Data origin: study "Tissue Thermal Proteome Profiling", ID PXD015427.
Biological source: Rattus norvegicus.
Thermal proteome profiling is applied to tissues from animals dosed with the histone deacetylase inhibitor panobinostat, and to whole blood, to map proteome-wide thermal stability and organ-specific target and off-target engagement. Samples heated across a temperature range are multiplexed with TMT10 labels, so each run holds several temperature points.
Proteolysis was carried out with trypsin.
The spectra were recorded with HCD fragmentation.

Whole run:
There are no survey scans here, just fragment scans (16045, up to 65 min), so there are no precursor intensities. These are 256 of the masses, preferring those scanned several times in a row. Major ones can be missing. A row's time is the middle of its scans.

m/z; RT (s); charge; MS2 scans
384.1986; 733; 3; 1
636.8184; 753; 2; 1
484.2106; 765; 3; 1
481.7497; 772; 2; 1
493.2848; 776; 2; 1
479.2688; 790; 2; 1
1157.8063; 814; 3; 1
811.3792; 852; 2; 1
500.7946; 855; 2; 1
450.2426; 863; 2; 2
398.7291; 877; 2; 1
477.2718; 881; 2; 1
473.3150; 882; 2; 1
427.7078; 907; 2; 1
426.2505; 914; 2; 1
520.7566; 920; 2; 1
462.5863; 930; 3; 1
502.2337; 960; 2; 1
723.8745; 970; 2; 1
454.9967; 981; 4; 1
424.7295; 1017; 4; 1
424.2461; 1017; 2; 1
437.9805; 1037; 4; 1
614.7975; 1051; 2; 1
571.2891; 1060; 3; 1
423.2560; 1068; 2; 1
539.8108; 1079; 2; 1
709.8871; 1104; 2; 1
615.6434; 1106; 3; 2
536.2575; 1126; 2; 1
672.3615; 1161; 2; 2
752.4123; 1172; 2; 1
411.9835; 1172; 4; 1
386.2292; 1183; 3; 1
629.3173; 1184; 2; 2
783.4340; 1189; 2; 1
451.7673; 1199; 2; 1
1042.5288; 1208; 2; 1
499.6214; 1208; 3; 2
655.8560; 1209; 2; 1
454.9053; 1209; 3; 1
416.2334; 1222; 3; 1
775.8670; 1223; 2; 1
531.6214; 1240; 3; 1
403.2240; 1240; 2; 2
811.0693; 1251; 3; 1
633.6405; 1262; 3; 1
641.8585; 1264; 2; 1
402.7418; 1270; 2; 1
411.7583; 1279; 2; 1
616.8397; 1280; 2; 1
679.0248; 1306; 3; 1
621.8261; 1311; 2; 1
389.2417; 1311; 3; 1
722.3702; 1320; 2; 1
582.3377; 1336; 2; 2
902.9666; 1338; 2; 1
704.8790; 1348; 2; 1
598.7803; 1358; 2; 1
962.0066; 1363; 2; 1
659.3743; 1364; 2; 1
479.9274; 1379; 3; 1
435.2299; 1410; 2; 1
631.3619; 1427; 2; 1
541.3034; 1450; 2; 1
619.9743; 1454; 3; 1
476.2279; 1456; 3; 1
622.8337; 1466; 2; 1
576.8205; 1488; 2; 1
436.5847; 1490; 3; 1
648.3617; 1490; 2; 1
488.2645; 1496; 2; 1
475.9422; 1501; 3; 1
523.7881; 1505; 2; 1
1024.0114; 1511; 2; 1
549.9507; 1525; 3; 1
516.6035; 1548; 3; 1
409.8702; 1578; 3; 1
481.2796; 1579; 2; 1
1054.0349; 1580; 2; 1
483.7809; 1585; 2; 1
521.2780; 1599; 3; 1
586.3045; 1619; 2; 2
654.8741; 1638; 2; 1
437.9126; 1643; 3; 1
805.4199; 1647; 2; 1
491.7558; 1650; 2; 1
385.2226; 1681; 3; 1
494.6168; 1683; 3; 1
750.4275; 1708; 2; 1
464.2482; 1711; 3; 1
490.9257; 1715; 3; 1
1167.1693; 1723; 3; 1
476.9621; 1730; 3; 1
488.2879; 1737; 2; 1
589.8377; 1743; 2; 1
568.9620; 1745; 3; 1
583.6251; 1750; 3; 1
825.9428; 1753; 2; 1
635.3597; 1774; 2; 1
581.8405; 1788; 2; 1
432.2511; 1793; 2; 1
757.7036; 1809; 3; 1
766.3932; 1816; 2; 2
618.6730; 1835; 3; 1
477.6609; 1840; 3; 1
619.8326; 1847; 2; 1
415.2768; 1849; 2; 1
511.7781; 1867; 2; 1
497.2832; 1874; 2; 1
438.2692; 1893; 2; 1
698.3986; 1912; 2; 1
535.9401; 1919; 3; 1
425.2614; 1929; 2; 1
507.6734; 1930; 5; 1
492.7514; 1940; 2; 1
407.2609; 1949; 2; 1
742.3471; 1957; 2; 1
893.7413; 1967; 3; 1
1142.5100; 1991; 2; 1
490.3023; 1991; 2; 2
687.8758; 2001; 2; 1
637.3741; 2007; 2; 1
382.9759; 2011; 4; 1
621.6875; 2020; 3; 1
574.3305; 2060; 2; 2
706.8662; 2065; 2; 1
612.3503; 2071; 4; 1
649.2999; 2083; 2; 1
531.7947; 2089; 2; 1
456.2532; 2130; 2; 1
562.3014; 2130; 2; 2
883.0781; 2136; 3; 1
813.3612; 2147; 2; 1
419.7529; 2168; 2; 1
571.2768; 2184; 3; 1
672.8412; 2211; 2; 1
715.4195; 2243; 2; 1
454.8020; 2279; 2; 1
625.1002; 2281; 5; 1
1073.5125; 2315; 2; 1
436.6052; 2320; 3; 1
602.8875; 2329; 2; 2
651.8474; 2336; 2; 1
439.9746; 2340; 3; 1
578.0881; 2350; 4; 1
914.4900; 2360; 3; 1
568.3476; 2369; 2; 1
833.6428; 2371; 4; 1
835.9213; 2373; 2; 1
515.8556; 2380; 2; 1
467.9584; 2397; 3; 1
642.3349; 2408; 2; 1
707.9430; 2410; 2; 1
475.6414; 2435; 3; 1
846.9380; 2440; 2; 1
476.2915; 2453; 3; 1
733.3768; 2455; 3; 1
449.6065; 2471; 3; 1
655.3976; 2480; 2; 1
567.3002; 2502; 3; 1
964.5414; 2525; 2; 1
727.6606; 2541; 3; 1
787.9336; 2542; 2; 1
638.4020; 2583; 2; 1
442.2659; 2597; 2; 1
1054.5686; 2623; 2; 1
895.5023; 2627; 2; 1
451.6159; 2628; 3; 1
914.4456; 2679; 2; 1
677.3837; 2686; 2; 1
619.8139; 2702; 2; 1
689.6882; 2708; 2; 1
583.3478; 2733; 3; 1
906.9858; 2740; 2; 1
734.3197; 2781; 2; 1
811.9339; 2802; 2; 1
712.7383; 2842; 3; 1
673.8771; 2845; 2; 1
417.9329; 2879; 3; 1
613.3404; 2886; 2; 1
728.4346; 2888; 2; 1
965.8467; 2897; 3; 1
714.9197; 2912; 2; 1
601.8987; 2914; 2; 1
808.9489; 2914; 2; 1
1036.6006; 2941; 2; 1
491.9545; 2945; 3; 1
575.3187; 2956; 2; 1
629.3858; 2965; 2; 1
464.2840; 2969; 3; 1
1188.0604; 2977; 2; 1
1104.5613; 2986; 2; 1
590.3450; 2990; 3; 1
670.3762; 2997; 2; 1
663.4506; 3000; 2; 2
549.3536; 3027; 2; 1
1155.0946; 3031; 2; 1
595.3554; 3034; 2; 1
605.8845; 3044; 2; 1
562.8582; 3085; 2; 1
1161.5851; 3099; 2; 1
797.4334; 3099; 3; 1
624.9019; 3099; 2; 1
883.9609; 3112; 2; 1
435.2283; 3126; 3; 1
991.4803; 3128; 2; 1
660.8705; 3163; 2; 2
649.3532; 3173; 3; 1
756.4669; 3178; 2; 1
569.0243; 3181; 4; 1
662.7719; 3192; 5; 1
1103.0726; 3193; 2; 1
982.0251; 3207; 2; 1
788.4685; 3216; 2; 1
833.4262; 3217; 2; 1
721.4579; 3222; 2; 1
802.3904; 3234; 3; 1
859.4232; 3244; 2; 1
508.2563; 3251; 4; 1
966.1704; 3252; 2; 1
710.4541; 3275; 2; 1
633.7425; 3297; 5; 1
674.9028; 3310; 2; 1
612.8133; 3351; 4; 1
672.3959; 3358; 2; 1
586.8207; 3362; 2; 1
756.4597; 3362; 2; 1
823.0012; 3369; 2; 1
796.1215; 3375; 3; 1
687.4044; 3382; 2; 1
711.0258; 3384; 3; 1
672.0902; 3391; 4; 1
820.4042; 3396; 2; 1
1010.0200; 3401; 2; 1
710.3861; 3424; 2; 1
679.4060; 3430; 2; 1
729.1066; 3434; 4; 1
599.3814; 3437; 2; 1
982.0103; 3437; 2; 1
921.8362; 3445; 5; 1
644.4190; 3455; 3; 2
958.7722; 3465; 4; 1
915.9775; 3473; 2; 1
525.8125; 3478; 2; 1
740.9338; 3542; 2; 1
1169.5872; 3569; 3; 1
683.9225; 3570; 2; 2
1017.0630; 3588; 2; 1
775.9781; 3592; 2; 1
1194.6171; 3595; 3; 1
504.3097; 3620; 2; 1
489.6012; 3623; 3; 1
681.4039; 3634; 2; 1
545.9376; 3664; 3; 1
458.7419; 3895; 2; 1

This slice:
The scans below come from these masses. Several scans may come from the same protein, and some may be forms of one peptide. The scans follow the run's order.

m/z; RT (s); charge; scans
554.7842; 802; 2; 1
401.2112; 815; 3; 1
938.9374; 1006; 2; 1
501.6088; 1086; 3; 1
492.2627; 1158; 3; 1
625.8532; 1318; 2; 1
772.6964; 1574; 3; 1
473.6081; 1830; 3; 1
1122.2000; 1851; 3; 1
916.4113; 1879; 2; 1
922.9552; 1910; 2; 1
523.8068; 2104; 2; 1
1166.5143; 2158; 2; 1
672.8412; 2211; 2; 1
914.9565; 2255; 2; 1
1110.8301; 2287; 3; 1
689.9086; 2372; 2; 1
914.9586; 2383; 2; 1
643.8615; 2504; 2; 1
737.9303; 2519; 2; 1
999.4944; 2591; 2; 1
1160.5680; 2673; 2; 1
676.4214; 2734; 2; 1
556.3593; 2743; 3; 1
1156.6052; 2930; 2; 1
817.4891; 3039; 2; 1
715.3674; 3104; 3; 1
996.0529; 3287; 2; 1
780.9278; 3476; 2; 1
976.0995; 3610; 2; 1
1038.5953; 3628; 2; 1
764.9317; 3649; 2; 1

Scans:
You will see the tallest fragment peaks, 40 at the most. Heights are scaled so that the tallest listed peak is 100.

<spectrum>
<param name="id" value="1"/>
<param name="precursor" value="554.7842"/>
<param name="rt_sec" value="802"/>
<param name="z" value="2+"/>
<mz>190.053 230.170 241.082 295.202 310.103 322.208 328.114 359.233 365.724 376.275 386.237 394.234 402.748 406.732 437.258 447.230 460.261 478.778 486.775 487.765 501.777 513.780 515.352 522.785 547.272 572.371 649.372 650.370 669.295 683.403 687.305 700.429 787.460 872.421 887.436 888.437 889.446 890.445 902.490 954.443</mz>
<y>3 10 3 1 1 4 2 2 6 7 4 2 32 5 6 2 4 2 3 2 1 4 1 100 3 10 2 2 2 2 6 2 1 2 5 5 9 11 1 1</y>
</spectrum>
Ions assigned:
376.275,y(1)
359.233,y(4)++
402.748,y(5)++
460.261,y(6)++
190.053,b(1)
515.352,y(2)-NH3
572.371,y(3)-NH3
700.429,y(4)-NH3
787.460,y(5)-NH3
394.234,y(5)-NH3++
902.490,y(6)-NH3
241.082,b(2)-CH4SO
328.114,b(3)-CH4SO
669.295,b(6)-CH4SO
522.785,parent-CH4SO++
230.170,intact tag
Best match: [+42.0106]-M[+15.9949]DSQGRK[+229.1629]
Confidence in the match: firm

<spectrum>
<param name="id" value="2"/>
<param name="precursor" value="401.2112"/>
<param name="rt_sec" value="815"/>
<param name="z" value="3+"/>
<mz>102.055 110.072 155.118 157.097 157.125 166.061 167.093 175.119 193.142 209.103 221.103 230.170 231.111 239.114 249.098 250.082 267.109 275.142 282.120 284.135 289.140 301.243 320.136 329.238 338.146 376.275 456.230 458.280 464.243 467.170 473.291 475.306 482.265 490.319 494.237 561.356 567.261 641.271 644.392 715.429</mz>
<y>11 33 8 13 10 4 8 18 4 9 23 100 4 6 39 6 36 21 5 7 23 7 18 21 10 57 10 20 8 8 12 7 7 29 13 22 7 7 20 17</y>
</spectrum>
Ions assigned:
376.275,y(1)
490.319,y(2)
561.356,y(3)
157.097,b(2)
494.237,b(5)
641.271,b(6)
473.291,y(2)-NH3
644.392,y(4)-CH4SO
715.429,y(5)-CH4SO
320.136,internal EHA-H2O
338.146,internal EHA
102.055,E immonium
110.072,H immonium
230.170,intact tag
Best match: GVEHAM[+15.9949]ANK[+229.1629]
Confidence in the match: firm

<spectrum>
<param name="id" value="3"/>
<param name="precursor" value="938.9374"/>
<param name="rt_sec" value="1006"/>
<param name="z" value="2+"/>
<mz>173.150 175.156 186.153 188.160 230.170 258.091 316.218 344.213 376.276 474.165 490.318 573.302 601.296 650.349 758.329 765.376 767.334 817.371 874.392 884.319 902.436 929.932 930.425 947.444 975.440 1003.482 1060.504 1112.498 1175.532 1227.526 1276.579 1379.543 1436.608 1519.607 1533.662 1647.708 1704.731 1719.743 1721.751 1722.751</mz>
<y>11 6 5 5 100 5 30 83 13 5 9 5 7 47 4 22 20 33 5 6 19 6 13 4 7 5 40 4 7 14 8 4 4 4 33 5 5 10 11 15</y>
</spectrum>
Ions assigned:
376.276,y(1)
490.318,y(2)
650.349,y(3)
765.376,y(4)
902.436,y(5)
1003.482,y(6)
1060.504,y(7)
1175.532,y(8)
1276.579,y(9)
1436.608,y(10)
1533.662,y(11)
767.334,y(11)++
344.213,b(1)
601.296,b(3)
817.371,b(5)
874.392,b(6)
975.440,b(7)
1112.498,b(8)
1227.526,b(9)
758.329,y(11)-H2O++
316.218,a(1)
573.302,a(3)
947.444,a(7)
929.932,parent-H2O++
930.425,parent-NH3++
258.091,internal PC[+57.0215]
474.165,internal PC[+57.0215]TD
230.170,intact tag
Best match: [+229.1629]-NPC[+57.0215]TDGTHDC[+57.0215]NK[+229.1629]
Confidence in the match: firm

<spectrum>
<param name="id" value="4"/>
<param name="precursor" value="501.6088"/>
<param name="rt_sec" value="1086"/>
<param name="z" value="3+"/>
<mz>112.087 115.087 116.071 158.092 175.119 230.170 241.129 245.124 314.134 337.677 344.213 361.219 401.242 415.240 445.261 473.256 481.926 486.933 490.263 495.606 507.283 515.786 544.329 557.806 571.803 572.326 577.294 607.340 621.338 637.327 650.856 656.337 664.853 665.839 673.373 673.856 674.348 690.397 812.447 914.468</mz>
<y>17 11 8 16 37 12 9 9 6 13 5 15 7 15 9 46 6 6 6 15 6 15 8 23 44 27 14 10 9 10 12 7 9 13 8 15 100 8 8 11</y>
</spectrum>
Ions assigned:
175.119,y(1)
361.219,y(3)
490.263,y(4)
577.294,y(5)
674.348,y(6)
337.677,y(6)++
515.786,y(9)++
344.213,b(2)
473.256,b(3)
572.326,b(4)
673.373,b(5)
415.240,b(6)++
507.283,b(8)++
571.803,b(9)++
621.338,b(10)++
664.853,b(11)++
158.092,y(1)-NH3
245.124,y(2)-NH3
656.337,y(6)-H2O
914.468,y(8)-NH3
812.447,b(6)-NH3
445.261,a(3)
544.329,a(4)
495.606,parent-H2O+++
314.134,internal PSE
112.087,R-NH3 immonium
230.170,intact tag
Best match: [+229.1629]-GGEVTRPSEVSR
Confidence in the match: firm

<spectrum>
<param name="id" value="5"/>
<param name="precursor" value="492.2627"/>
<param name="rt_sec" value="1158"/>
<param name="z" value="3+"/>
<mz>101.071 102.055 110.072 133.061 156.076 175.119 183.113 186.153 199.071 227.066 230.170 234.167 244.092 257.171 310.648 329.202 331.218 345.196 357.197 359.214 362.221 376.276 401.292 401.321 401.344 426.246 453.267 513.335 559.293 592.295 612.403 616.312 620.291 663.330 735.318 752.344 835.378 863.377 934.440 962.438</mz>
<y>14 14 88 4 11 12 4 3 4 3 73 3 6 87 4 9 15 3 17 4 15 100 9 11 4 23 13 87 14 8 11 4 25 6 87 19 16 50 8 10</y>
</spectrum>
Ions assigned:
376.276,y(1)
513.335,y(2)
257.171,y(2)++
612.403,y(3)
331.218,b(1)
620.291,b(3)
735.318,b(4)
863.377,b(5)
962.438,b(6)
362.221,y(4)-NH3++
592.295,a(3)
835.378,a(5)
244.092,internal DQ
101.071,Q immonium
102.055,E immonium
110.072,H immonium
230.170,intact tag
Best match: [+229.1629]-TC[+57.0215]EDQVHK[+229.1629]
Confidence in the match: firm

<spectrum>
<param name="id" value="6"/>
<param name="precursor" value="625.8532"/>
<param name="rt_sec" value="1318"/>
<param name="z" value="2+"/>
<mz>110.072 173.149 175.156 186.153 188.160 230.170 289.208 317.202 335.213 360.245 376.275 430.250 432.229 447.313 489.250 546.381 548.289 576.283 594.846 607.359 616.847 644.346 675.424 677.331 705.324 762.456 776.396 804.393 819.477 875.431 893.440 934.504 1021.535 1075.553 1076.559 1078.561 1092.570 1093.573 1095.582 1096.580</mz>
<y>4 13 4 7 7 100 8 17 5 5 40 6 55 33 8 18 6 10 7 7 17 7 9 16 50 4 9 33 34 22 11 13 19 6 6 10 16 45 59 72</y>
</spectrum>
Ions assigned:
376.275,y(1)
447.313,y(2)
546.381,y(3)
675.424,y(4)
762.456,y(5)
819.477,y(6)
934.504,y(7)
317.202,b(1)
432.229,b(2)
489.250,b(3)
576.283,b(4)
705.324,b(5)
804.393,b(6)
875.431,b(7)
289.208,a(1)
548.289,a(4)
677.331,a(5)
776.396,a(6)
616.847,parent-H2O++
230.170,intact tag
Best match: [+229.1629]-SDGSEVAK[+229.1629]
Confidence in the match: firm

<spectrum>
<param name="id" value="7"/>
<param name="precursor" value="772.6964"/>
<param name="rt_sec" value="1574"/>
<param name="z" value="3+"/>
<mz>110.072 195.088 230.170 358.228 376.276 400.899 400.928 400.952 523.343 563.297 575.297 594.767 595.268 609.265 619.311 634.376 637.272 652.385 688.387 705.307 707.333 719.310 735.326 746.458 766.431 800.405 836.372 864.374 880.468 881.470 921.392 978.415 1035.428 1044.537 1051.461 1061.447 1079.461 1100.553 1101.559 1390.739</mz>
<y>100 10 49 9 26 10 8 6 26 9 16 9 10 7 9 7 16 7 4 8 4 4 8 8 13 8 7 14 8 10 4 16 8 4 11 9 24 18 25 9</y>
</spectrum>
Ions assigned:
376.276,y(1)
523.343,y(2)
652.385,y(3)
766.431,y(4)
880.468,y(5)
1100.553,y(7)
619.311,y(8)++
575.297,b(4)
735.326,b(5)
864.374,b(6)
921.392,b(7)
978.415,b(8)
1079.461,b(9)
637.272,b(11)++
634.376,y(3)-H2O
1061.447,b(9)-H2O
707.333,a(5)
836.372,a(6)
1051.461,a(9)
195.088,internal HG
110.072,H immonium
230.170,intact tag
Best match: [+229.1629]-GSSNC[+57.0215]EGGTHGYNNEFK[+229.1629]
Confidence in the match: firm

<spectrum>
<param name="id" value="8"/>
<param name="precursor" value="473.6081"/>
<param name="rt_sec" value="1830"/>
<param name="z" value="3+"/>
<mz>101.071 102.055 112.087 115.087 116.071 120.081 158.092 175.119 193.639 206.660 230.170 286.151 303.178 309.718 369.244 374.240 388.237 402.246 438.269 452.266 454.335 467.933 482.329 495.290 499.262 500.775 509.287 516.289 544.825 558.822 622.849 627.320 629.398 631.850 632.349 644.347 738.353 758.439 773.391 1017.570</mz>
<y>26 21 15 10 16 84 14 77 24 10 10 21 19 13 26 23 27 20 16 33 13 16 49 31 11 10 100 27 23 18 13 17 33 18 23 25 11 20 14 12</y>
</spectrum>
Ions assigned:
175.119,y(1)
303.178,y(2)
402.246,y(3)
516.289,y(4)
644.347,y(5)
773.391,y(6)
193.639,b(1)++
388.237,b(4)++
452.266,b(5)++
1017.570,b(6)
509.287,b(6)++
558.822,b(7)++
622.849,b(8)++
158.092,y(1)-NH3
286.151,y(2)-NH3
499.262,y(4)-NH3
627.320,y(5)-NH3
482.329,b(2)-NH3
629.398,b(3)-NH3
758.439,b(4)-NH3
500.775,b(6)-NH3++
467.933,parent-NH3+++
101.071,Q immonium
102.055,E immonium
112.087,R-NH3 immonium
120.081,F immonium
230.170,intact tag
Best match: [+229.1629]-RLFEQNVQR
Confidence in the match: firm

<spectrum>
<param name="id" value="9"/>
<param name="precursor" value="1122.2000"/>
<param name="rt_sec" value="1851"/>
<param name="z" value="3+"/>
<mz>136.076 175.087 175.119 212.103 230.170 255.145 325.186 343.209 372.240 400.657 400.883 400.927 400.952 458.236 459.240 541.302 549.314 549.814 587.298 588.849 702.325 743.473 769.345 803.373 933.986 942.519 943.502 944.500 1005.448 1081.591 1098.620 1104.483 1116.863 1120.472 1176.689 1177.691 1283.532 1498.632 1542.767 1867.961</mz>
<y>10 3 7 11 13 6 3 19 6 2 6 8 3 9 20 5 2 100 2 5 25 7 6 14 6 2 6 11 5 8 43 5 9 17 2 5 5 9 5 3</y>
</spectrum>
Ions assigned:
175.119,y(1)
743.473,y(4)
372.240,y(4)++
1098.620,y(8)
549.814,y(8)++
933.986,y(16)++
459.240,b(2)
587.298,b(3)
702.325,b(4)
803.373,b(5)
1005.448,b(6)
1120.472,b(7)
1283.532,b(8)
1498.632,b(10)
1081.591,y(8)-NH3
541.302,y(8)-NH3++
212.103,internal NP
325.186,internal PNL
136.076,Y immonium
230.170,intact tag
Best match: [+229.1629]-NDQDTW[+15.9949]DYTNPNLSGQGDPGSNPNK[+229.1629]R
Confidence in the match: tentative

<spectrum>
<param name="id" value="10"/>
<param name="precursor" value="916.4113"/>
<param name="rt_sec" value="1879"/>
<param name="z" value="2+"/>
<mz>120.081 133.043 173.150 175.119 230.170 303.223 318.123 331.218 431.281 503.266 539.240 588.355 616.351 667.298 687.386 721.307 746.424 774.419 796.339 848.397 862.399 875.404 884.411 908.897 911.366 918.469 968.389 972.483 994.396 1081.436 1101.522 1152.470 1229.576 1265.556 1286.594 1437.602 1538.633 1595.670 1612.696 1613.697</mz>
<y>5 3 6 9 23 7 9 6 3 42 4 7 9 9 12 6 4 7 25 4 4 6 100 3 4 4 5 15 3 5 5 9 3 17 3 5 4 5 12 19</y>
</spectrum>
Ions assigned:
175.119,y(1)
539.240,y(4)
667.298,y(5)
796.339,y(6)
911.366,y(7)
331.218,b(1)
503.266,b(3)
616.351,b(4)
687.386,b(5)
774.419,b(6)
318.123,y(2)-NH3
1081.436,y(9)-CH4SO
1152.470,y(10)-CH4SO
1265.556,y(11)-CH4SO
1437.602,y(13)-CH4SO
972.483,b(8)-CH4SO
1101.522,b(9)-CH4SO
1229.576,b(10)-CH4SO
303.223,a(1)
588.355,a(4)
746.424,a(6)
884.411,parent-CH4SO++
120.081,F immonium
133.043,C(cam) immonium
230.170,intact tag
Best match: [+229.1629]-TGDIASM[+15.9949]DEQGFC[+57.0215]R
Confidence in the match: firm

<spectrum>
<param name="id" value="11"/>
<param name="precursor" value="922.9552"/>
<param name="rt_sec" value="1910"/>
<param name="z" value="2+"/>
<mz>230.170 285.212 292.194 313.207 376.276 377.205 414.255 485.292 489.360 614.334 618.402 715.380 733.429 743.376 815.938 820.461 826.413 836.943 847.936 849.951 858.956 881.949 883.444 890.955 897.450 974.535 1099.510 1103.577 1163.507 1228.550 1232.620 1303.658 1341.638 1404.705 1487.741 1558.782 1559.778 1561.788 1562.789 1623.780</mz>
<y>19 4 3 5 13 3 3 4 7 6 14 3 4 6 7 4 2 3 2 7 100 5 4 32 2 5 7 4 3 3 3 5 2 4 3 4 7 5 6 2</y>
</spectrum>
Ions assigned:
376.276,y(1)
489.360,y(2)
618.402,y(3)
733.429,y(4)
820.461,y(5)
377.205,b(1)
974.535,y(7)-CH4SO
1103.577,y(8)-CH4SO
1232.620,y(9)-CH4SO
1303.658,y(10)-CH4SO
1404.705,y(11)-CH4SO
414.255,b(2)-CH4SO
485.292,b(3)-CH4SO
614.334,b(4)-CH4SO
743.376,b(5)-CH4SO
1163.507,b(9)-CH4SO
890.955,parent-CH4SO++
230.170,intact tag
Best match: [+229.1629]-M[+15.9949]TAEEM[+15.9949]ASDELK[+229.1629]
Confidence in the match: good

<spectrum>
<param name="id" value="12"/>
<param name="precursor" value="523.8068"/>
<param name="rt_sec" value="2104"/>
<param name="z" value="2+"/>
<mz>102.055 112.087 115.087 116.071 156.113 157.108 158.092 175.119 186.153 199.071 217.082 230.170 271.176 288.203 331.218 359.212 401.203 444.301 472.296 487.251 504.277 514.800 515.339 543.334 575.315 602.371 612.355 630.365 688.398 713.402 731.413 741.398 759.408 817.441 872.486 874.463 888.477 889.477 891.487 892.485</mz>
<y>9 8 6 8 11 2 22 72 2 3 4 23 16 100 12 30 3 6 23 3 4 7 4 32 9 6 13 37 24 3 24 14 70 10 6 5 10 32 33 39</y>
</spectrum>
Ions assigned:
175.119,y(1)
288.203,y(2)
504.277,y(4)
575.315,y(5)
688.398,y(6)
359.212,b(1)
472.296,b(2)
543.334,b(3)
630.365,b(4)
759.408,b(5)
872.486,b(6)
157.108,y(1)-H2O
158.092,y(1)-NH3
271.176,y(2)-NH3
487.251,y(4)-NH3
612.355,b(4)-H2O
741.398,b(5)-H2O
331.218,a(1)
444.301,a(2)
515.339,a(3)
602.371,a(4)
731.413,a(5)
514.800,parent-H2O++
199.071,internal SE-H2O
217.082,internal SE
401.203,internal LASE
102.055,E immonium
112.087,R-NH3 immonium
230.170,intact tag
Best match: [+229.1629]-ELASELR
Confidence in the match: firm

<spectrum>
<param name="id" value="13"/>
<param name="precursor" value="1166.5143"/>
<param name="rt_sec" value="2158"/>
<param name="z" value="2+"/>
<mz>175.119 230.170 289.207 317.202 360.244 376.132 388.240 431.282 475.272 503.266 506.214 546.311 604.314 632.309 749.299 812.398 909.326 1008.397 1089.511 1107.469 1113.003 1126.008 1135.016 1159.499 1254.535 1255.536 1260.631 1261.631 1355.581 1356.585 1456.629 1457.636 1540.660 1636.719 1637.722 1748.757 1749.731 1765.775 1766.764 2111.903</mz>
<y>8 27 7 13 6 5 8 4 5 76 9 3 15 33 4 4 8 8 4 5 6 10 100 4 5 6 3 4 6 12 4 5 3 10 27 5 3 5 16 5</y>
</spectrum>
Ions assigned:
175.119,y(1)
506.214,y(4)
749.299,y(6)
909.326,y(7)
1008.397,y(8)
1107.469,y(9)
1254.535,y(10)
1355.581,y(11)
1456.629,y(12)
317.202,b(1)
388.240,b(2)
503.266,b(3)
632.309,b(4)
1636.719,y(14)-CH4SO
812.398,b(6)-CH4SO
1260.631,b(10)-CH4SO
289.207,a(1)
360.244,a(2)
475.272,a(3)
604.314,a(4)
230.170,intact tag
1255.536,y(10) 13C
1261.631,b(10)-CH4SO 13C
1457.636,y(12) 13C
Best match: [+229.1629]-SADEPM[+15.9949]TTFVVC[+57.0215]NEC[+57.0215]GNR
Confidence in the match: firm

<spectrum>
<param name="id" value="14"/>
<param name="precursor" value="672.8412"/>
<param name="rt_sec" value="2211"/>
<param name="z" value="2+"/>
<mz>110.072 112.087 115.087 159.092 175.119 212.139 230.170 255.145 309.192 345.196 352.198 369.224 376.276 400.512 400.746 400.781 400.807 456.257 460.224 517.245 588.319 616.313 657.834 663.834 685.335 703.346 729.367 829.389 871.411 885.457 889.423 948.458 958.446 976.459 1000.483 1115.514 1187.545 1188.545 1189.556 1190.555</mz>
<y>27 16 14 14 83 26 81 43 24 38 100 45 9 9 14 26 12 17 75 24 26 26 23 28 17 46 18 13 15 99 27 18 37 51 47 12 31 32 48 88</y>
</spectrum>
Ions assigned:
175.119,y(1)
369.224,y(3)
456.257,y(4)
729.367,y(6)
885.457,y(8)
1000.483,y(9)
345.196,b(1)
460.224,b(2)
517.245,b(3)
616.313,b(4)
703.346,b(5)
889.423,b(6)
976.459,b(7)
255.145,y(2)-NH3
352.198,y(3)-NH3
685.335,b(5)-H2O
871.411,b(6)-H2O
958.446,b(7)-H2O
588.319,a(4)
948.458,a(7)
663.834,parent-H2O++
112.087,R-NH3 immonium
159.092,W immonium
230.170,intact tag
Best match: [+229.1629]-DDGVSWSPPR
Confidence in the match: firm

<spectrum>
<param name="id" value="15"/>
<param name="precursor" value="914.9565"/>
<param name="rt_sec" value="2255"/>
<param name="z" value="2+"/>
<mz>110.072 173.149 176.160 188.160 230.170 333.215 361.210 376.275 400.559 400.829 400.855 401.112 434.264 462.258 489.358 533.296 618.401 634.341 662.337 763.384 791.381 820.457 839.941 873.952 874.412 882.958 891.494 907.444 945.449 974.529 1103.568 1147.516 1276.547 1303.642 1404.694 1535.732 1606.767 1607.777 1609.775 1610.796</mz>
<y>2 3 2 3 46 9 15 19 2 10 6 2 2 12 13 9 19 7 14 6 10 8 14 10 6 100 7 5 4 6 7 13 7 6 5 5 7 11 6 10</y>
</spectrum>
Compared with scan 11, this peptide measures about 16.00 Da lighter. Shared peaks include that scan's y(1), y(2), y(3) and y(5). Shifted by that mass: that scan's b(1) to 361.210.
Ions assigned:
376.275,y(1)
489.358,y(2)
618.401,y(3)
820.457,y(5)
891.494,y(6)
361.210,b(1)
462.258,b(2)
533.296,b(3)
662.337,b(4)
791.381,b(5)
974.529,y(7)-CH4SO
1404.694,y(11)-CH4SO
874.412,b(6)-CH4SO
945.449,b(7)-CH4SO
1147.516,b(9)-CH4SO
1276.547,b(10)-CH4SO
333.215,a(1)
434.264,a(2)
634.341,a(4)
763.384,a(5)
882.958,parent-CH4SO++
230.170,intact tag
Best match: [+229.1629]-MTAEEM[+15.9949]ASDELK[+229.1629]
Confidence in the match: firm

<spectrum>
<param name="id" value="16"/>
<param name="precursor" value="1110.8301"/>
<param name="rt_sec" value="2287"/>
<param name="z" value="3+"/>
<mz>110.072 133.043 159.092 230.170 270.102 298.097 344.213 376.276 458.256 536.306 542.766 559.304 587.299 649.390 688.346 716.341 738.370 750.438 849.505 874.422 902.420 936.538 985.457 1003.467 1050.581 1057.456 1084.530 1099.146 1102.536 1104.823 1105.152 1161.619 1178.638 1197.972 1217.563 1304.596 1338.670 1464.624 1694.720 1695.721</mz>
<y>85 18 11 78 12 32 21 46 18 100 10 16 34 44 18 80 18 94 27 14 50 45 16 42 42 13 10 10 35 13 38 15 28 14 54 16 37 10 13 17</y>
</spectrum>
Ions assigned:
376.276,y(1)
536.306,y(2)
649.390,y(3)
750.438,y(4)
849.505,y(5)
936.538,y(6)
1050.581,y(7)
1178.638,y(8)
1338.670,y(9)
738.370,y(10)++
344.213,b(1)
458.256,b(2)
587.299,b(3)
716.341,b(4)
902.420,b(5)
1003.467,b(6)
1102.536,b(7)
1217.563,b(8)
1304.596,b(9)
1464.624,b(10)
1694.720,b(12)
1161.619,y(8)-NH3
985.457,b(6)-H2O
1084.530,b(7)-H2O
559.304,a(3)
688.346,a(4)
874.422,a(5)
1104.823,parent-NH3+++
270.102,internal C[+57.0215]H-CO
298.097,internal C[+57.0215]H
110.072,H immonium
133.043,C(cam) immonium
159.092,W immonium
230.170,intact tag
1105.152,parent-NH3+++ 13C
1695.721,b(12) 13C
Best match: [+229.1629]-NNEEWTVDSC[+57.0215]TEC[+57.0215]HC[+57.0215]QNSVTIC[+57.0215]K[+229.1629] isolated at M+1
Confidence in the match: firm

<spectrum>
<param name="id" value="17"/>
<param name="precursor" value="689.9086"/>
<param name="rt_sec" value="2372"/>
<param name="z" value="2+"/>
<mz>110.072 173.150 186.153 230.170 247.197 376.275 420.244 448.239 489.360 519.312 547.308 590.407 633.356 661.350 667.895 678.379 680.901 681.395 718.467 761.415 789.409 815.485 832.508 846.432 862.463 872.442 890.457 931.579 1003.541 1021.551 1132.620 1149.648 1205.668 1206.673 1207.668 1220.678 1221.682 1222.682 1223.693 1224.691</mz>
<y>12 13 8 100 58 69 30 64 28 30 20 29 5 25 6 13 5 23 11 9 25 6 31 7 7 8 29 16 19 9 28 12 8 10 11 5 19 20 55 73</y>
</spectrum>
Ions assigned:
376.275,y(1)
489.360,y(2)
590.407,y(3)
718.467,y(4)
832.508,y(5)
931.579,y(6)
448.239,b(1)
547.308,b(2)
661.350,b(3)
789.409,b(4)
890.457,b(5)
1003.541,b(6)
815.485,y(5)-NH3
872.442,b(5)-H2O
420.244,a(1)
519.312,a(2)
633.356,a(3)
761.415,a(4)
862.463,a(5)
680.901,parent-H2O++
681.395,parent-NH3++
230.170,intact tag
Best match: [+229.1629]-W[+31.9898]VNQTLK[+229.1629]
Confidence in the match: good

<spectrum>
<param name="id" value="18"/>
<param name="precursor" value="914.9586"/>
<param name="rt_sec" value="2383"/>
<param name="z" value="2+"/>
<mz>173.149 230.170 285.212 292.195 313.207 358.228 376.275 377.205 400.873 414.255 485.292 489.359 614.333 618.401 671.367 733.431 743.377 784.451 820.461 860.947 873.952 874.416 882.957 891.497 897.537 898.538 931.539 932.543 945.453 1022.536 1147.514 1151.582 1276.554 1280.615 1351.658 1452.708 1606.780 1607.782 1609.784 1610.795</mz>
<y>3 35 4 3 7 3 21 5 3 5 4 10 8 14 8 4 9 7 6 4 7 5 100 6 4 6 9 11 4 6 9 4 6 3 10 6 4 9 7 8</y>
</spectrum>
The same precursor as scan 15, but 2 min later. A modification may sit on another residue here, which would move the fragments between the two sites. The peaks in common include that scan's y(1), y(2), y(3), y(5) and y(6).
Ions assigned:
376.275,y(1)
489.359,y(2)
618.401,y(3)
733.431,y(4)
820.461,y(5)
891.497,y(6)
1022.536,y(7)
1151.582,y(8)
1280.615,y(9)
1351.658,y(10)
1452.708,y(11)
377.205,b(1)
414.255,b(2)-CH4SO
485.292,b(3)-CH4SO
614.333,b(4)-CH4SO
743.377,b(5)-CH4SO
874.416,b(6)-CH4SO
945.453,b(7)-CH4SO
1147.514,b(9)-CH4SO
1276.554,b(10)-CH4SO
882.957,parent-CH4SO++
230.170,intact tag
Best match: [+229.1629]-M[+15.9949]TAEEMASDELK[+229.1629]
Confidence in the match: firm
Likely interfering peptide: [+229.1629]-GAAQNIIPASTGAAK[+229.1629], 2+, precursor 914.54. Ions: b(2) 358.228, b(5) 671.367, b(6) 784.451, b(7) 897.537, y(8) 931.539

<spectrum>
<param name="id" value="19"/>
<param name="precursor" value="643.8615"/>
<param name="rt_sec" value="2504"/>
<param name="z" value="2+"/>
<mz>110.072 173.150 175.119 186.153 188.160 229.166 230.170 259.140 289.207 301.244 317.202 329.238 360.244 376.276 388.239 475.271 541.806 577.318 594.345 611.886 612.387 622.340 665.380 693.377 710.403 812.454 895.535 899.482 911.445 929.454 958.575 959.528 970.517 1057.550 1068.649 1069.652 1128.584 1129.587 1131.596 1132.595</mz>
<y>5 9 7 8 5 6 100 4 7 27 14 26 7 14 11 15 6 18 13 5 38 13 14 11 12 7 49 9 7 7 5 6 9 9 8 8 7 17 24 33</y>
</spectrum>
Ions assigned:
376.276,y(1)
594.345,y(2)
665.380,y(3)
812.454,y(4)
899.482,y(5)
970.517,y(6)
317.202,b(1)
388.239,b(2)
475.271,b(3)
622.340,b(4)
693.377,b(5)
911.445,b(6)
577.318,y(2)-NH3
289.207,a(1)
360.244,a(2)
230.170,intact tag
Best match: [+229.1629]-SASFAW[+31.9898]K[+229.1629]
Confidence in the match: good

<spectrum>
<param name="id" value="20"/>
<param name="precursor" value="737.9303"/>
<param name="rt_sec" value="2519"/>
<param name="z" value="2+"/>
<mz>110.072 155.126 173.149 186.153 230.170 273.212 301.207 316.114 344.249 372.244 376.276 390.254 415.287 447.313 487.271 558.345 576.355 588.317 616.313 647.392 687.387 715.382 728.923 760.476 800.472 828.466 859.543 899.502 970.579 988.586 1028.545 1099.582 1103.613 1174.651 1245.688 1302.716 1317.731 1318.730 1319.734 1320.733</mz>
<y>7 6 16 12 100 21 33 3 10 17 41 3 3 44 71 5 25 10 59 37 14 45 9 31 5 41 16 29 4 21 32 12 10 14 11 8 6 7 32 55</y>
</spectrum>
Ions assigned:
376.276,y(1)
447.313,y(2)
576.355,y(3)
647.392,y(4)
760.476,y(5)
859.543,y(6)
988.586,y(7)
1103.613,y(8)
1174.651,y(9)
301.207,b(1)
372.244,b(2)
487.271,b(3)
616.313,b(4)
715.382,b(5)
828.466,b(6)
899.502,b(7)
1028.545,b(8)
1099.582,b(9)
558.345,y(3)-H2O
970.579,y(7)-H2O
273.212,a(1)
344.249,a(2)
588.317,a(4)
687.387,a(5)
800.472,a(6)
728.923,parent-H2O++
316.114,internal ADE
230.170,intact tag
Best match: [+229.1629]-AADEVLAEAK[+229.1629]
Confidence in the match: firm

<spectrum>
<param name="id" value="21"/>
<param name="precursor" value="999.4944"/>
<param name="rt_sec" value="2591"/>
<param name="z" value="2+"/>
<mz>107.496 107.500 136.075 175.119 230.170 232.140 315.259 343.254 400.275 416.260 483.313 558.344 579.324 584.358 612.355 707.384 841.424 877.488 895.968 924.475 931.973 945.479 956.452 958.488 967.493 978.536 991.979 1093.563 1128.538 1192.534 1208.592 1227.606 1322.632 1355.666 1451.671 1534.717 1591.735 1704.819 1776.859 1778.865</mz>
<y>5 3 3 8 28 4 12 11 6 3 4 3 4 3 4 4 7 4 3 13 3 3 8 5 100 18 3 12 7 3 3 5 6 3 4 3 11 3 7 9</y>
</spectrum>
Ions assigned:
175.119,y(1)
232.140,y(2)
416.260,y(4)
579.324,y(5)
707.384,y(6)
877.488,y(8)
978.536,y(9)
1093.563,y(10)
1208.592,y(11)
1322.632,y(12)
1451.671,y(13)
343.254,b(1)
400.275,b(2)
1192.534,b(9)
1534.717,y(14)-CH4SO
1591.735,y(15)-CH4SO
483.313,b(3)-CH4SO
612.355,b(4)-CH4SO
841.424,b(6)-CH4SO
956.452,b(7)-CH4SO
1128.538,b(9)-CH4SO
1227.606,b(10)-CH4SO
1355.666,b(11)-CH4SO
315.259,a(1)
967.493,parent-CH4SO++
136.075,Y immonium
230.170,intact tag
Best match: [+229.1629]-LGM[+15.9949]ENDDTAVQYAIGR
Confidence in the match: firm

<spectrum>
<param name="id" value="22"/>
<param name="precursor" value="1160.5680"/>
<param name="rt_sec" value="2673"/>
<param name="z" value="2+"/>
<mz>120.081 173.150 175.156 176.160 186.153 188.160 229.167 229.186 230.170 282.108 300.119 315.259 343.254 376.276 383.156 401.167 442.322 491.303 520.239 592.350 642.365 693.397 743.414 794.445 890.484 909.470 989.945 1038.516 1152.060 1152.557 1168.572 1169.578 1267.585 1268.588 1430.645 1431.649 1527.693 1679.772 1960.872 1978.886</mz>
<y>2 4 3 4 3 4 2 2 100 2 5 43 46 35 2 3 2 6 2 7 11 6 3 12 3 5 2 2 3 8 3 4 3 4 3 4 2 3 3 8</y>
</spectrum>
Ions assigned:
376.276,y(1)
491.303,y(2)
592.350,y(3)
693.397,y(4)
794.445,y(5)
909.470,y(6)
1038.516,y(7)
1152.557,y(8)
1267.585,y(9)
1430.645,y(10)
343.254,b(1)
642.365,b(4)
743.414,b(5)
890.484,b(6)
1168.572,b(8)
315.259,a(1)
1152.060,parent-NH3++
282.108,internal PSD-H2O
300.119,internal PSD
401.167,internal PSDT
120.081,F immonium
230.170,intact tag
1169.578,b(8) 13C
1268.588,y(9) 13C
1431.649,y(10) 13C
Best match: [+229.1629]-IPSDTFYDNEDTTTDK[+229.1629]
Confidence in the match: firm

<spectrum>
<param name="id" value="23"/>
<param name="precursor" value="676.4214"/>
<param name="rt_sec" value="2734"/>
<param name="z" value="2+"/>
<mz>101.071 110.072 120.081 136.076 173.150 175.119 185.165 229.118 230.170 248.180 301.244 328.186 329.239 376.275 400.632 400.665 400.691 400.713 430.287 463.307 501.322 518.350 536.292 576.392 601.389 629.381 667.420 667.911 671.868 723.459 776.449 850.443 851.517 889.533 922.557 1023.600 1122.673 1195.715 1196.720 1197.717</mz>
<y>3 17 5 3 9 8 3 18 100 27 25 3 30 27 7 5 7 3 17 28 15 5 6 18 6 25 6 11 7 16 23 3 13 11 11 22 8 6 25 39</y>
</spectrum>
Ions assigned:
376.275,y(1)
463.307,y(2)
576.392,y(3)
723.459,y(4)
851.517,y(5)
922.557,y(6)
1023.600,y(7)
329.239,b(1)
430.287,b(2)
501.322,b(3)
629.381,b(4)
776.449,b(5)
889.533,b(6)
301.244,a(1)
601.389,a(4)
667.420,parent-H2O++
667.911,parent-NH3++
101.071,Q immonium
120.081,F immonium
230.170,intact tag
Best match: [+229.1629]-VTAQFISK[+229.1629]
Confidence in the match: firm

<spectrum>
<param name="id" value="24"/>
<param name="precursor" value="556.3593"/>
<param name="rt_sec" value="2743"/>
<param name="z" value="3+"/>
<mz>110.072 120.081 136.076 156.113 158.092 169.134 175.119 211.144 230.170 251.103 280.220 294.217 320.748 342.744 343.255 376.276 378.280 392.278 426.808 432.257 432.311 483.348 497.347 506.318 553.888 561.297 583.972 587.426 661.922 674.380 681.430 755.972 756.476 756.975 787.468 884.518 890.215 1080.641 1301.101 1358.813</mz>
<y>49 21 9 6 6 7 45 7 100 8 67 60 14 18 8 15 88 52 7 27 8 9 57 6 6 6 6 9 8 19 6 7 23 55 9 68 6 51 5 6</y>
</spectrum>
Ions assigned:
175.119,y(1)
432.257,y(4)
561.297,y(5)
674.380,y(6)
787.468,y(7)
884.518,y(8)
1080.641,y(10)
587.426,b(1)
294.217,b(1)++
342.744,b(2)++
392.278,b(3)++
497.347,b(5)++
553.888,b(6)++
661.922,b(8)++
158.092,y(1)-NH3
681.430,b(9)-H2O++
211.144,internal PL
230.170,intact tag
Best match: [+229.1629]-K[+229.1629]PVPLIESGIR
Confidence in the match: firm

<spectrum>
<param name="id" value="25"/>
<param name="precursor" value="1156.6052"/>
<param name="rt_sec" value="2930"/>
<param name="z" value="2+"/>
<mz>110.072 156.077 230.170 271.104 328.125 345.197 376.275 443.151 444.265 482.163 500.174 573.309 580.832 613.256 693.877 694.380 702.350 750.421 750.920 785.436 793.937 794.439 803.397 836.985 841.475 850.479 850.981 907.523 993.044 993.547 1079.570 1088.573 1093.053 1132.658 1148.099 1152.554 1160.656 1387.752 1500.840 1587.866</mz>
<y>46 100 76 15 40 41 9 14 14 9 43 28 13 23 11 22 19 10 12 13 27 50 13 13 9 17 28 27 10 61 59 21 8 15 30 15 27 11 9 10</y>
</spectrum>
Ions assigned:
156.077,y(1)
271.104,y(2)
328.125,y(3)
443.151,y(4)
500.174,y(5)
613.256,y(6)
1152.554,y(11)
345.197,b(1)
444.265,b(2)
573.309,b(3)
702.350,b(4)
803.397,b(5)
1160.656,b(6)
693.877,b(8)++
750.421,b(9)++
793.937,b(10)++
850.479,b(11)++
993.044,b(14)++
482.163,y(5)-H2O
841.475,b(11)-H2O++
1132.658,a(6)
1148.099,parent-NH3++
110.072,H immonium
230.170,intact tag
750.920,b(9)++ 13C
794.439,b(10)++ 13C
850.981,b(11)++ 13C
Best match: [+229.1629]-DVEETK[+229.1629]PELSLLGDGDH
Confidence in the match: firm

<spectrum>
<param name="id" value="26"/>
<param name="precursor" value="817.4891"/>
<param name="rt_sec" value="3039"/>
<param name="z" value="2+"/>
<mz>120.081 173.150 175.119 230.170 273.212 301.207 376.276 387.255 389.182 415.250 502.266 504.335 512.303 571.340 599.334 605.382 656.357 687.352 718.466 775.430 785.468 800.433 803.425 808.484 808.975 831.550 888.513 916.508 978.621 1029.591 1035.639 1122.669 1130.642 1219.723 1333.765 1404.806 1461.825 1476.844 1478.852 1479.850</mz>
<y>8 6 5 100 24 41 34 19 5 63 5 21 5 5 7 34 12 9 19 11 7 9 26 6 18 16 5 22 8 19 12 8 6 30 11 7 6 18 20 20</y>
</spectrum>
Ions assigned:
376.276,y(1)
504.335,y(2)
605.382,y(3)
718.466,y(4)
831.550,y(5)
978.621,y(6)
1035.639,y(7)
1122.669,y(8)
1219.723,y(9)
1333.765,y(10)
301.207,b(1)
415.250,b(2)
512.303,b(3)
599.334,b(4)
656.357,b(5)
803.425,b(6)
916.508,b(7)
1029.591,b(8)
1130.642,b(9)
273.212,a(1)
387.255,a(2)
571.340,a(4)
775.430,a(6)
888.513,a(7)
808.484,parent-H2O++
808.975,parent-NH3++
389.182,internal PSGF
502.266,internal PSGFL
120.081,F immonium
230.170,intact tag
Best match: [+229.1629]-ANPSGFLLTQK[+229.1629]
Confidence in the match: firm

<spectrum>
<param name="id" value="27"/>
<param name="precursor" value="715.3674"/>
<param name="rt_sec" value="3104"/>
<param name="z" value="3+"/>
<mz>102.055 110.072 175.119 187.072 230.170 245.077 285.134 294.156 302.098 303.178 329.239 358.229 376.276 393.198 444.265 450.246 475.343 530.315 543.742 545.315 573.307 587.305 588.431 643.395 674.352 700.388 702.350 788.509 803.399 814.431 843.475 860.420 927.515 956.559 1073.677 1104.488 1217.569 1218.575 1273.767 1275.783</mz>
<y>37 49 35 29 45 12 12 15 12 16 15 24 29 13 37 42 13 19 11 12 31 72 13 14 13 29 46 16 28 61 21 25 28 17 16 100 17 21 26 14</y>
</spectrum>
Ions assigned:
175.119,y(1)
303.178,y(2)
450.246,y(3)
587.305,y(4)
294.156,y(4)++
700.388,y(5)
814.431,y(6)
927.515,y(7)
329.239,b(1)
444.265,b(2)
573.307,b(3)
702.350,b(4)
803.399,b(5)
860.420,b(6)
1104.488,b(8)
1217.569,b(9)
545.315,a(3)
674.352,a(4)
187.072,internal GE
245.077,internal DE
285.134,internal HF
302.098,internal GED
102.055,E immonium
110.072,H immonium
230.170,intact tag
1218.575,b(9) 13C
Best match: [+229.1629]-VDEETGEDLLNIHFQR
Confidence in the match: firm
Likely interfering peptide: [+229.1629]-QTALAELVK[+229.1629], 2+, precursor 715.95. Ions: y(1) 376.276, y(2) 475.343, b(3) 530.315, y(3) 588.431, b(4) 643.395, y(5) 788.509, b(6) 843.475, b(7) 956.559, y(8) 1073.677

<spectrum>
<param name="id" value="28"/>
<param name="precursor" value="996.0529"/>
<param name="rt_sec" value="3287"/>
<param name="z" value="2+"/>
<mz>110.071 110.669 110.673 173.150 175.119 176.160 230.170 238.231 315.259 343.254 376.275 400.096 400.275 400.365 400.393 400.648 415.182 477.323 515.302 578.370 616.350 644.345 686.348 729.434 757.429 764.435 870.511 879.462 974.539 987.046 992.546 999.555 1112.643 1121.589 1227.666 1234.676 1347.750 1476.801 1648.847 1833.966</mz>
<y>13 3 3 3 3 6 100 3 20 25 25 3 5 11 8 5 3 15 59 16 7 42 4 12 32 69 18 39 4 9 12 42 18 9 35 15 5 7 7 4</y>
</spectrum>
Ions assigned:
376.275,y(1)
477.323,y(2)
578.370,y(3)
764.435,y(5)
879.462,y(6)
992.546,y(7)
1121.589,y(8)
1234.676,y(9)
1347.750,y(10)
1476.801,y(11)
1648.847,y(13)
343.254,b(1)
400.275,b(2)
515.302,b(3)
644.345,b(4)
757.429,b(5)
870.511,b(6)
999.555,b(7)
1112.643,b(8)
1227.666,b(9)
974.539,y(7)-H2O
315.259,a(1)
616.350,a(4)
729.434,a(5)
987.046,parent-H2O++
415.182,internal GDEI
230.170,intact tag
Best match: [+229.1629]-IGDEILEIN[+0.9840]GETTK[+229.1629]
Confidence in the match: firm

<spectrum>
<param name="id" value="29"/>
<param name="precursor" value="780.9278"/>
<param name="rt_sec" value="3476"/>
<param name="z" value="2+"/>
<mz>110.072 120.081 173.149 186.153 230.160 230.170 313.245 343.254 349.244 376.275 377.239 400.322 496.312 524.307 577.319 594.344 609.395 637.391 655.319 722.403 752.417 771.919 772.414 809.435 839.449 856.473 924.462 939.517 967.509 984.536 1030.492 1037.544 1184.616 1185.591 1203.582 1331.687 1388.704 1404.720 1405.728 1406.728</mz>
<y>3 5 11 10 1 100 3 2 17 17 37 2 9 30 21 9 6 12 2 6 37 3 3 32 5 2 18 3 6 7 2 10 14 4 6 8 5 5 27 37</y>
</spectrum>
Ions assigned:
376.275,y(1)
594.344,y(2)
722.403,y(3)
809.435,y(4)
924.462,y(5)
1037.544,y(6)
1184.616,y(7)
377.239,b(1)
524.307,b(2)
637.391,b(3)
752.417,b(4)
839.449,b(5)
967.509,b(6)
577.319,y(2)-NH3
349.244,a(1)
496.312,a(2)
609.395,a(3)
939.517,a(6)
771.919,parent-H2O++
772.414,parent-NH3++
120.081,F immonium
230.170,intact tag
Best match: [+229.1629]-FFIDSQW[+31.9898]K[+229.1629]
Confidence in the match: good

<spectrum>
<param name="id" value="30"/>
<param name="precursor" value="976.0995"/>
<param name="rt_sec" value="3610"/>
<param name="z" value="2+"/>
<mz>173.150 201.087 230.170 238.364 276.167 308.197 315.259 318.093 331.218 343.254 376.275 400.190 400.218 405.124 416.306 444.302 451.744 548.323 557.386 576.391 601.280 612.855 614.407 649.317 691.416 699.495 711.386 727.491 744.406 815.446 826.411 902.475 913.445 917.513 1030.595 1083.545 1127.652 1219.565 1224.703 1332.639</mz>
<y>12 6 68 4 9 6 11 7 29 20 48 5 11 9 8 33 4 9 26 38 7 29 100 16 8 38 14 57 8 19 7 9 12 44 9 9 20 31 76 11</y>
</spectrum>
Ions assigned:
376.275,y(1)
576.391,y(3)
691.416,y(4)
917.513,y(6)
1030.595,y(7)
1127.652,y(8)
1224.703,y(9)
612.855,y(9)++
331.218,b(1)
444.302,b(2)
557.386,b(3)
614.407,b(4)
727.491,b(5)
416.306,a(2)
699.495,a(5)
308.197,internal LPP
649.317,internal PPLPED
230.170,intact tag
Best match: [+229.1629]-TLLGLPPLPEDSIK[+229.1629]
Confidence in the match: firm

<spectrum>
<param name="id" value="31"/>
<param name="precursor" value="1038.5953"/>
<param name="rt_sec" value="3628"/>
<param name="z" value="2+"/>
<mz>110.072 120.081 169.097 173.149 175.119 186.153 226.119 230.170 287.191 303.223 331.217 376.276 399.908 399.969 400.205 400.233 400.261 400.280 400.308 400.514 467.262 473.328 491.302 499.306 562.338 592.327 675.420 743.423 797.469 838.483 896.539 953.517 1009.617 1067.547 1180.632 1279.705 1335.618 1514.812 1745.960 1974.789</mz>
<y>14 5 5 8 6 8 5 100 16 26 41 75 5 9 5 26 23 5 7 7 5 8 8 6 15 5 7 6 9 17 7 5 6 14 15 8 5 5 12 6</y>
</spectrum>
Ions assigned:
376.276,y(1)
491.302,y(2)
562.338,y(3)
675.420,y(4)
838.483,y(5)
953.517,y(6)
1067.547,y(7)
1180.632,y(8)
1279.705,y(9)
1745.960,y(14)
331.217,b(1)
499.306,b(3)
797.469,b(6)
896.539,b(7)
1009.617,b(8)
303.223,a(1)
400.280,a(2)
169.097,internal PA
226.119,internal PAG
467.262,internal PAGLQ
230.170,intact tag
Best match: [+229.1629]-TPAGLQVLNDYLADK[+229.1629]
Confidence in the match: firm

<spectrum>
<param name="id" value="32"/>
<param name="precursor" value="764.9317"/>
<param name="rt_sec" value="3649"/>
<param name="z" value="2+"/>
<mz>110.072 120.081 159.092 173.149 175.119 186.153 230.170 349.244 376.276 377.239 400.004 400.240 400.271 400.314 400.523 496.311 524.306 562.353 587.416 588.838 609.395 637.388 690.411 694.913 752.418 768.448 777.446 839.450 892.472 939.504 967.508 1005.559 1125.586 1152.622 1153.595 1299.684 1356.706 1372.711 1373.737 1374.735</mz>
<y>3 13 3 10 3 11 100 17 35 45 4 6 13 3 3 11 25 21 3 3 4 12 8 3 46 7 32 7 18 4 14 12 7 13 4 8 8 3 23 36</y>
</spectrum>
Against scan 29, the neutral mass is about 31.99 Da lighter. Recurring here: that scan's b(1), b(2), b(3), b(4), b(5), b(6) and y(1). Moved by the same mass: that scan's y(2) to 562.353, y(3) to 690.411, y(4) to 777.446, y(5) to 892.472, y(6) to 1005.559.
Ions assigned:
376.276,y(1)
562.353,y(2)
690.411,y(3)
777.446,y(4)
892.472,y(5)
1005.559,y(6)
1152.622,y(7)
377.239,b(1)
524.306,b(2)
637.388,b(3)
752.418,b(4)
839.450,b(5)
967.508,b(6)
1153.595,b(7)
349.244,a(1)
496.311,a(2)
609.395,a(3)
1125.586,a(7)
120.081,F immonium
159.092,W immonium
230.170,intact tag
Best match: [+229.1629]-FFIDSQWK[+229.1629]
Confidence in the match: firm

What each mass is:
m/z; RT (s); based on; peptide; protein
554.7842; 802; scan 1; [+42.0106]-M[+15.9949]DSQGRK[+229.1629]; Actr2
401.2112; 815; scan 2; GVEHAM[+15.9949]ANK[+229.1629]; Thbs1
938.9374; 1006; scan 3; [+229.1629]-NPC[+57.0215]TDGTHDC[+57.0215]NK[+229.1629]; Thbs1
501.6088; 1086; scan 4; [+229.1629]-GGEVTRPSEVSR; Snx15
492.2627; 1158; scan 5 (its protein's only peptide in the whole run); [+229.1629]-TC[+57.0215]EDQVHK[+229.1629]; Rnf169 (rests on one peptide)
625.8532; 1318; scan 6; [+229.1629]-SDGSEVAK[+229.1629]; Hint2
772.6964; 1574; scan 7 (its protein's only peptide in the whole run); [+229.1629]-GSSNC[+57.0215]EGGTHGYNNEFK[+229.1629]; Enpp3 (rests on one peptide)
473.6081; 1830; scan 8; [+229.1629]-RLFEQNVQR; Ube2m
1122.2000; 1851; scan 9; [+229.1629]-NDQDTW[+15.9949]DYTNPNLSGQGDPGSNPNK[+229.1629]R (only a guess); Hnrnpl, if the peptide is right
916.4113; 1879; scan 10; [+229.1629]-TGDIASM[+15.9949]DEQGFC[+57.0215]R; Acsf2
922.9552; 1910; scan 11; [+229.1629]-M[+15.9949]TAEEM[+15.9949]ASDELK[+229.1629]; Tcea1
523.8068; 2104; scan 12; [+229.1629]-ELASELR; Thbs1
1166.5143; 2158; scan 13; [+229.1629]-SADEPM[+15.9949]TTFVVC[+57.0215]NEC[+57.0215]GNR; Tcea1
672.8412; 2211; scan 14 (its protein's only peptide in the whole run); [+229.1629]-DDGVSWSPPR; Neu1 (rests on one peptide)
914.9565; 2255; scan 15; [+229.1629]-MTAEEM[+15.9949]ASDELK[+229.1629]; Tcea1
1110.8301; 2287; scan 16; [+229.1629]-NNEEWTVDSC[+57.0215]TEC[+57.0215]HC[+57.0215]QNSVTIC[+57.0215]K[+229.1629] isolated at M+1; Thbs1
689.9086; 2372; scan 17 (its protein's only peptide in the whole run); [+229.1629]-W[+31.9898]VNQTLK[+229.1629]; Pls1 (rests on one peptide)
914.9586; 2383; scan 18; [+229.1629]-M[+15.9949]TAEEMASDELK[+229.1629]; Tcea1
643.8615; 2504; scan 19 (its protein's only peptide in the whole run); [+229.1629]-SASFAW[+31.9898]K[+229.1629]; Cd4 (rests on one peptide)
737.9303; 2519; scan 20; [+229.1629]-AADEVLAEAK[+229.1629]; Cdc73
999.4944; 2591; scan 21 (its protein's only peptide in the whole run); [+229.1629]-LGM[+15.9949]ENDDTAVQYAIGR; Cstf1 (rests on one peptide)
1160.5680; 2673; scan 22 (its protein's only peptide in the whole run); [+229.1629]-IPSDTFYDNEDTTTDK[+229.1629]; Dag1 (rests on one peptide)
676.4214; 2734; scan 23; [+229.1629]-VTAQFISK[+229.1629]; Snx15
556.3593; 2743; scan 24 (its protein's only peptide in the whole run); [+229.1629]-K[+229.1629]PVPLIESGIR; Thumpd3 (rests on one peptide)
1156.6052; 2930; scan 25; [+229.1629]-DVEETK[+229.1629]PELSLLGDGDH; Iah1
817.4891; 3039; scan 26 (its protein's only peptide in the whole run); [+229.1629]-ANPSGFLLTQK[+229.1629]; Inpp5k (rests on one peptide)
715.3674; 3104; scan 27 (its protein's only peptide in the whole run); [+229.1629]-VDEETGEDLLNIHFQR; Nmi (rests on one peptide)
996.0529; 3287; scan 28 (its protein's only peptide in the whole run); [+229.1629]-IGDEILEIN[+0.9840]GETTK[+229.1629]; Magi1 (rests on one peptide)
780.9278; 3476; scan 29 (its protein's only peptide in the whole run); [+229.1629]-FFIDSQW[+31.9898]K[+229.1629]; Ugt1a7 (rests on one peptide)
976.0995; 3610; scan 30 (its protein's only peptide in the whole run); [+229.1629]-TLLGLPPLPEDSIK[+229.1629]; Strip1 (rests on one peptide)
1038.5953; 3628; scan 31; [+229.1629]-TPAGLQVLNDYLADK[+229.1629]; Eef1b2
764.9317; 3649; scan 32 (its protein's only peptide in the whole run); [+229.1629]-FFIDSQWK[+229.1629]; Ugt1a7 (rests on one peptide)

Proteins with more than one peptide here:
- Scans 2, 3, 12 and 16: 4 peptides of Thrombospondin-1 (Thbs1, A0A0G2JV24). These scans cover residues 308-314, 328-350, 634-642 and 649-660 of its 1171 residues.
- Scans 4 and 23: 2 peptides of Sorting nexin-15 (Snx15, Q4V896). These scans cover residues 31-38 and 126-137 of its 338 residues.
- Scans 11, 13, 15 and 18: 2 peptides of Transcription elongation factor A protein 1 (Tcea1, Q4KLL0). These scans cover residues 223-234 and 280-297 of its 301 residues.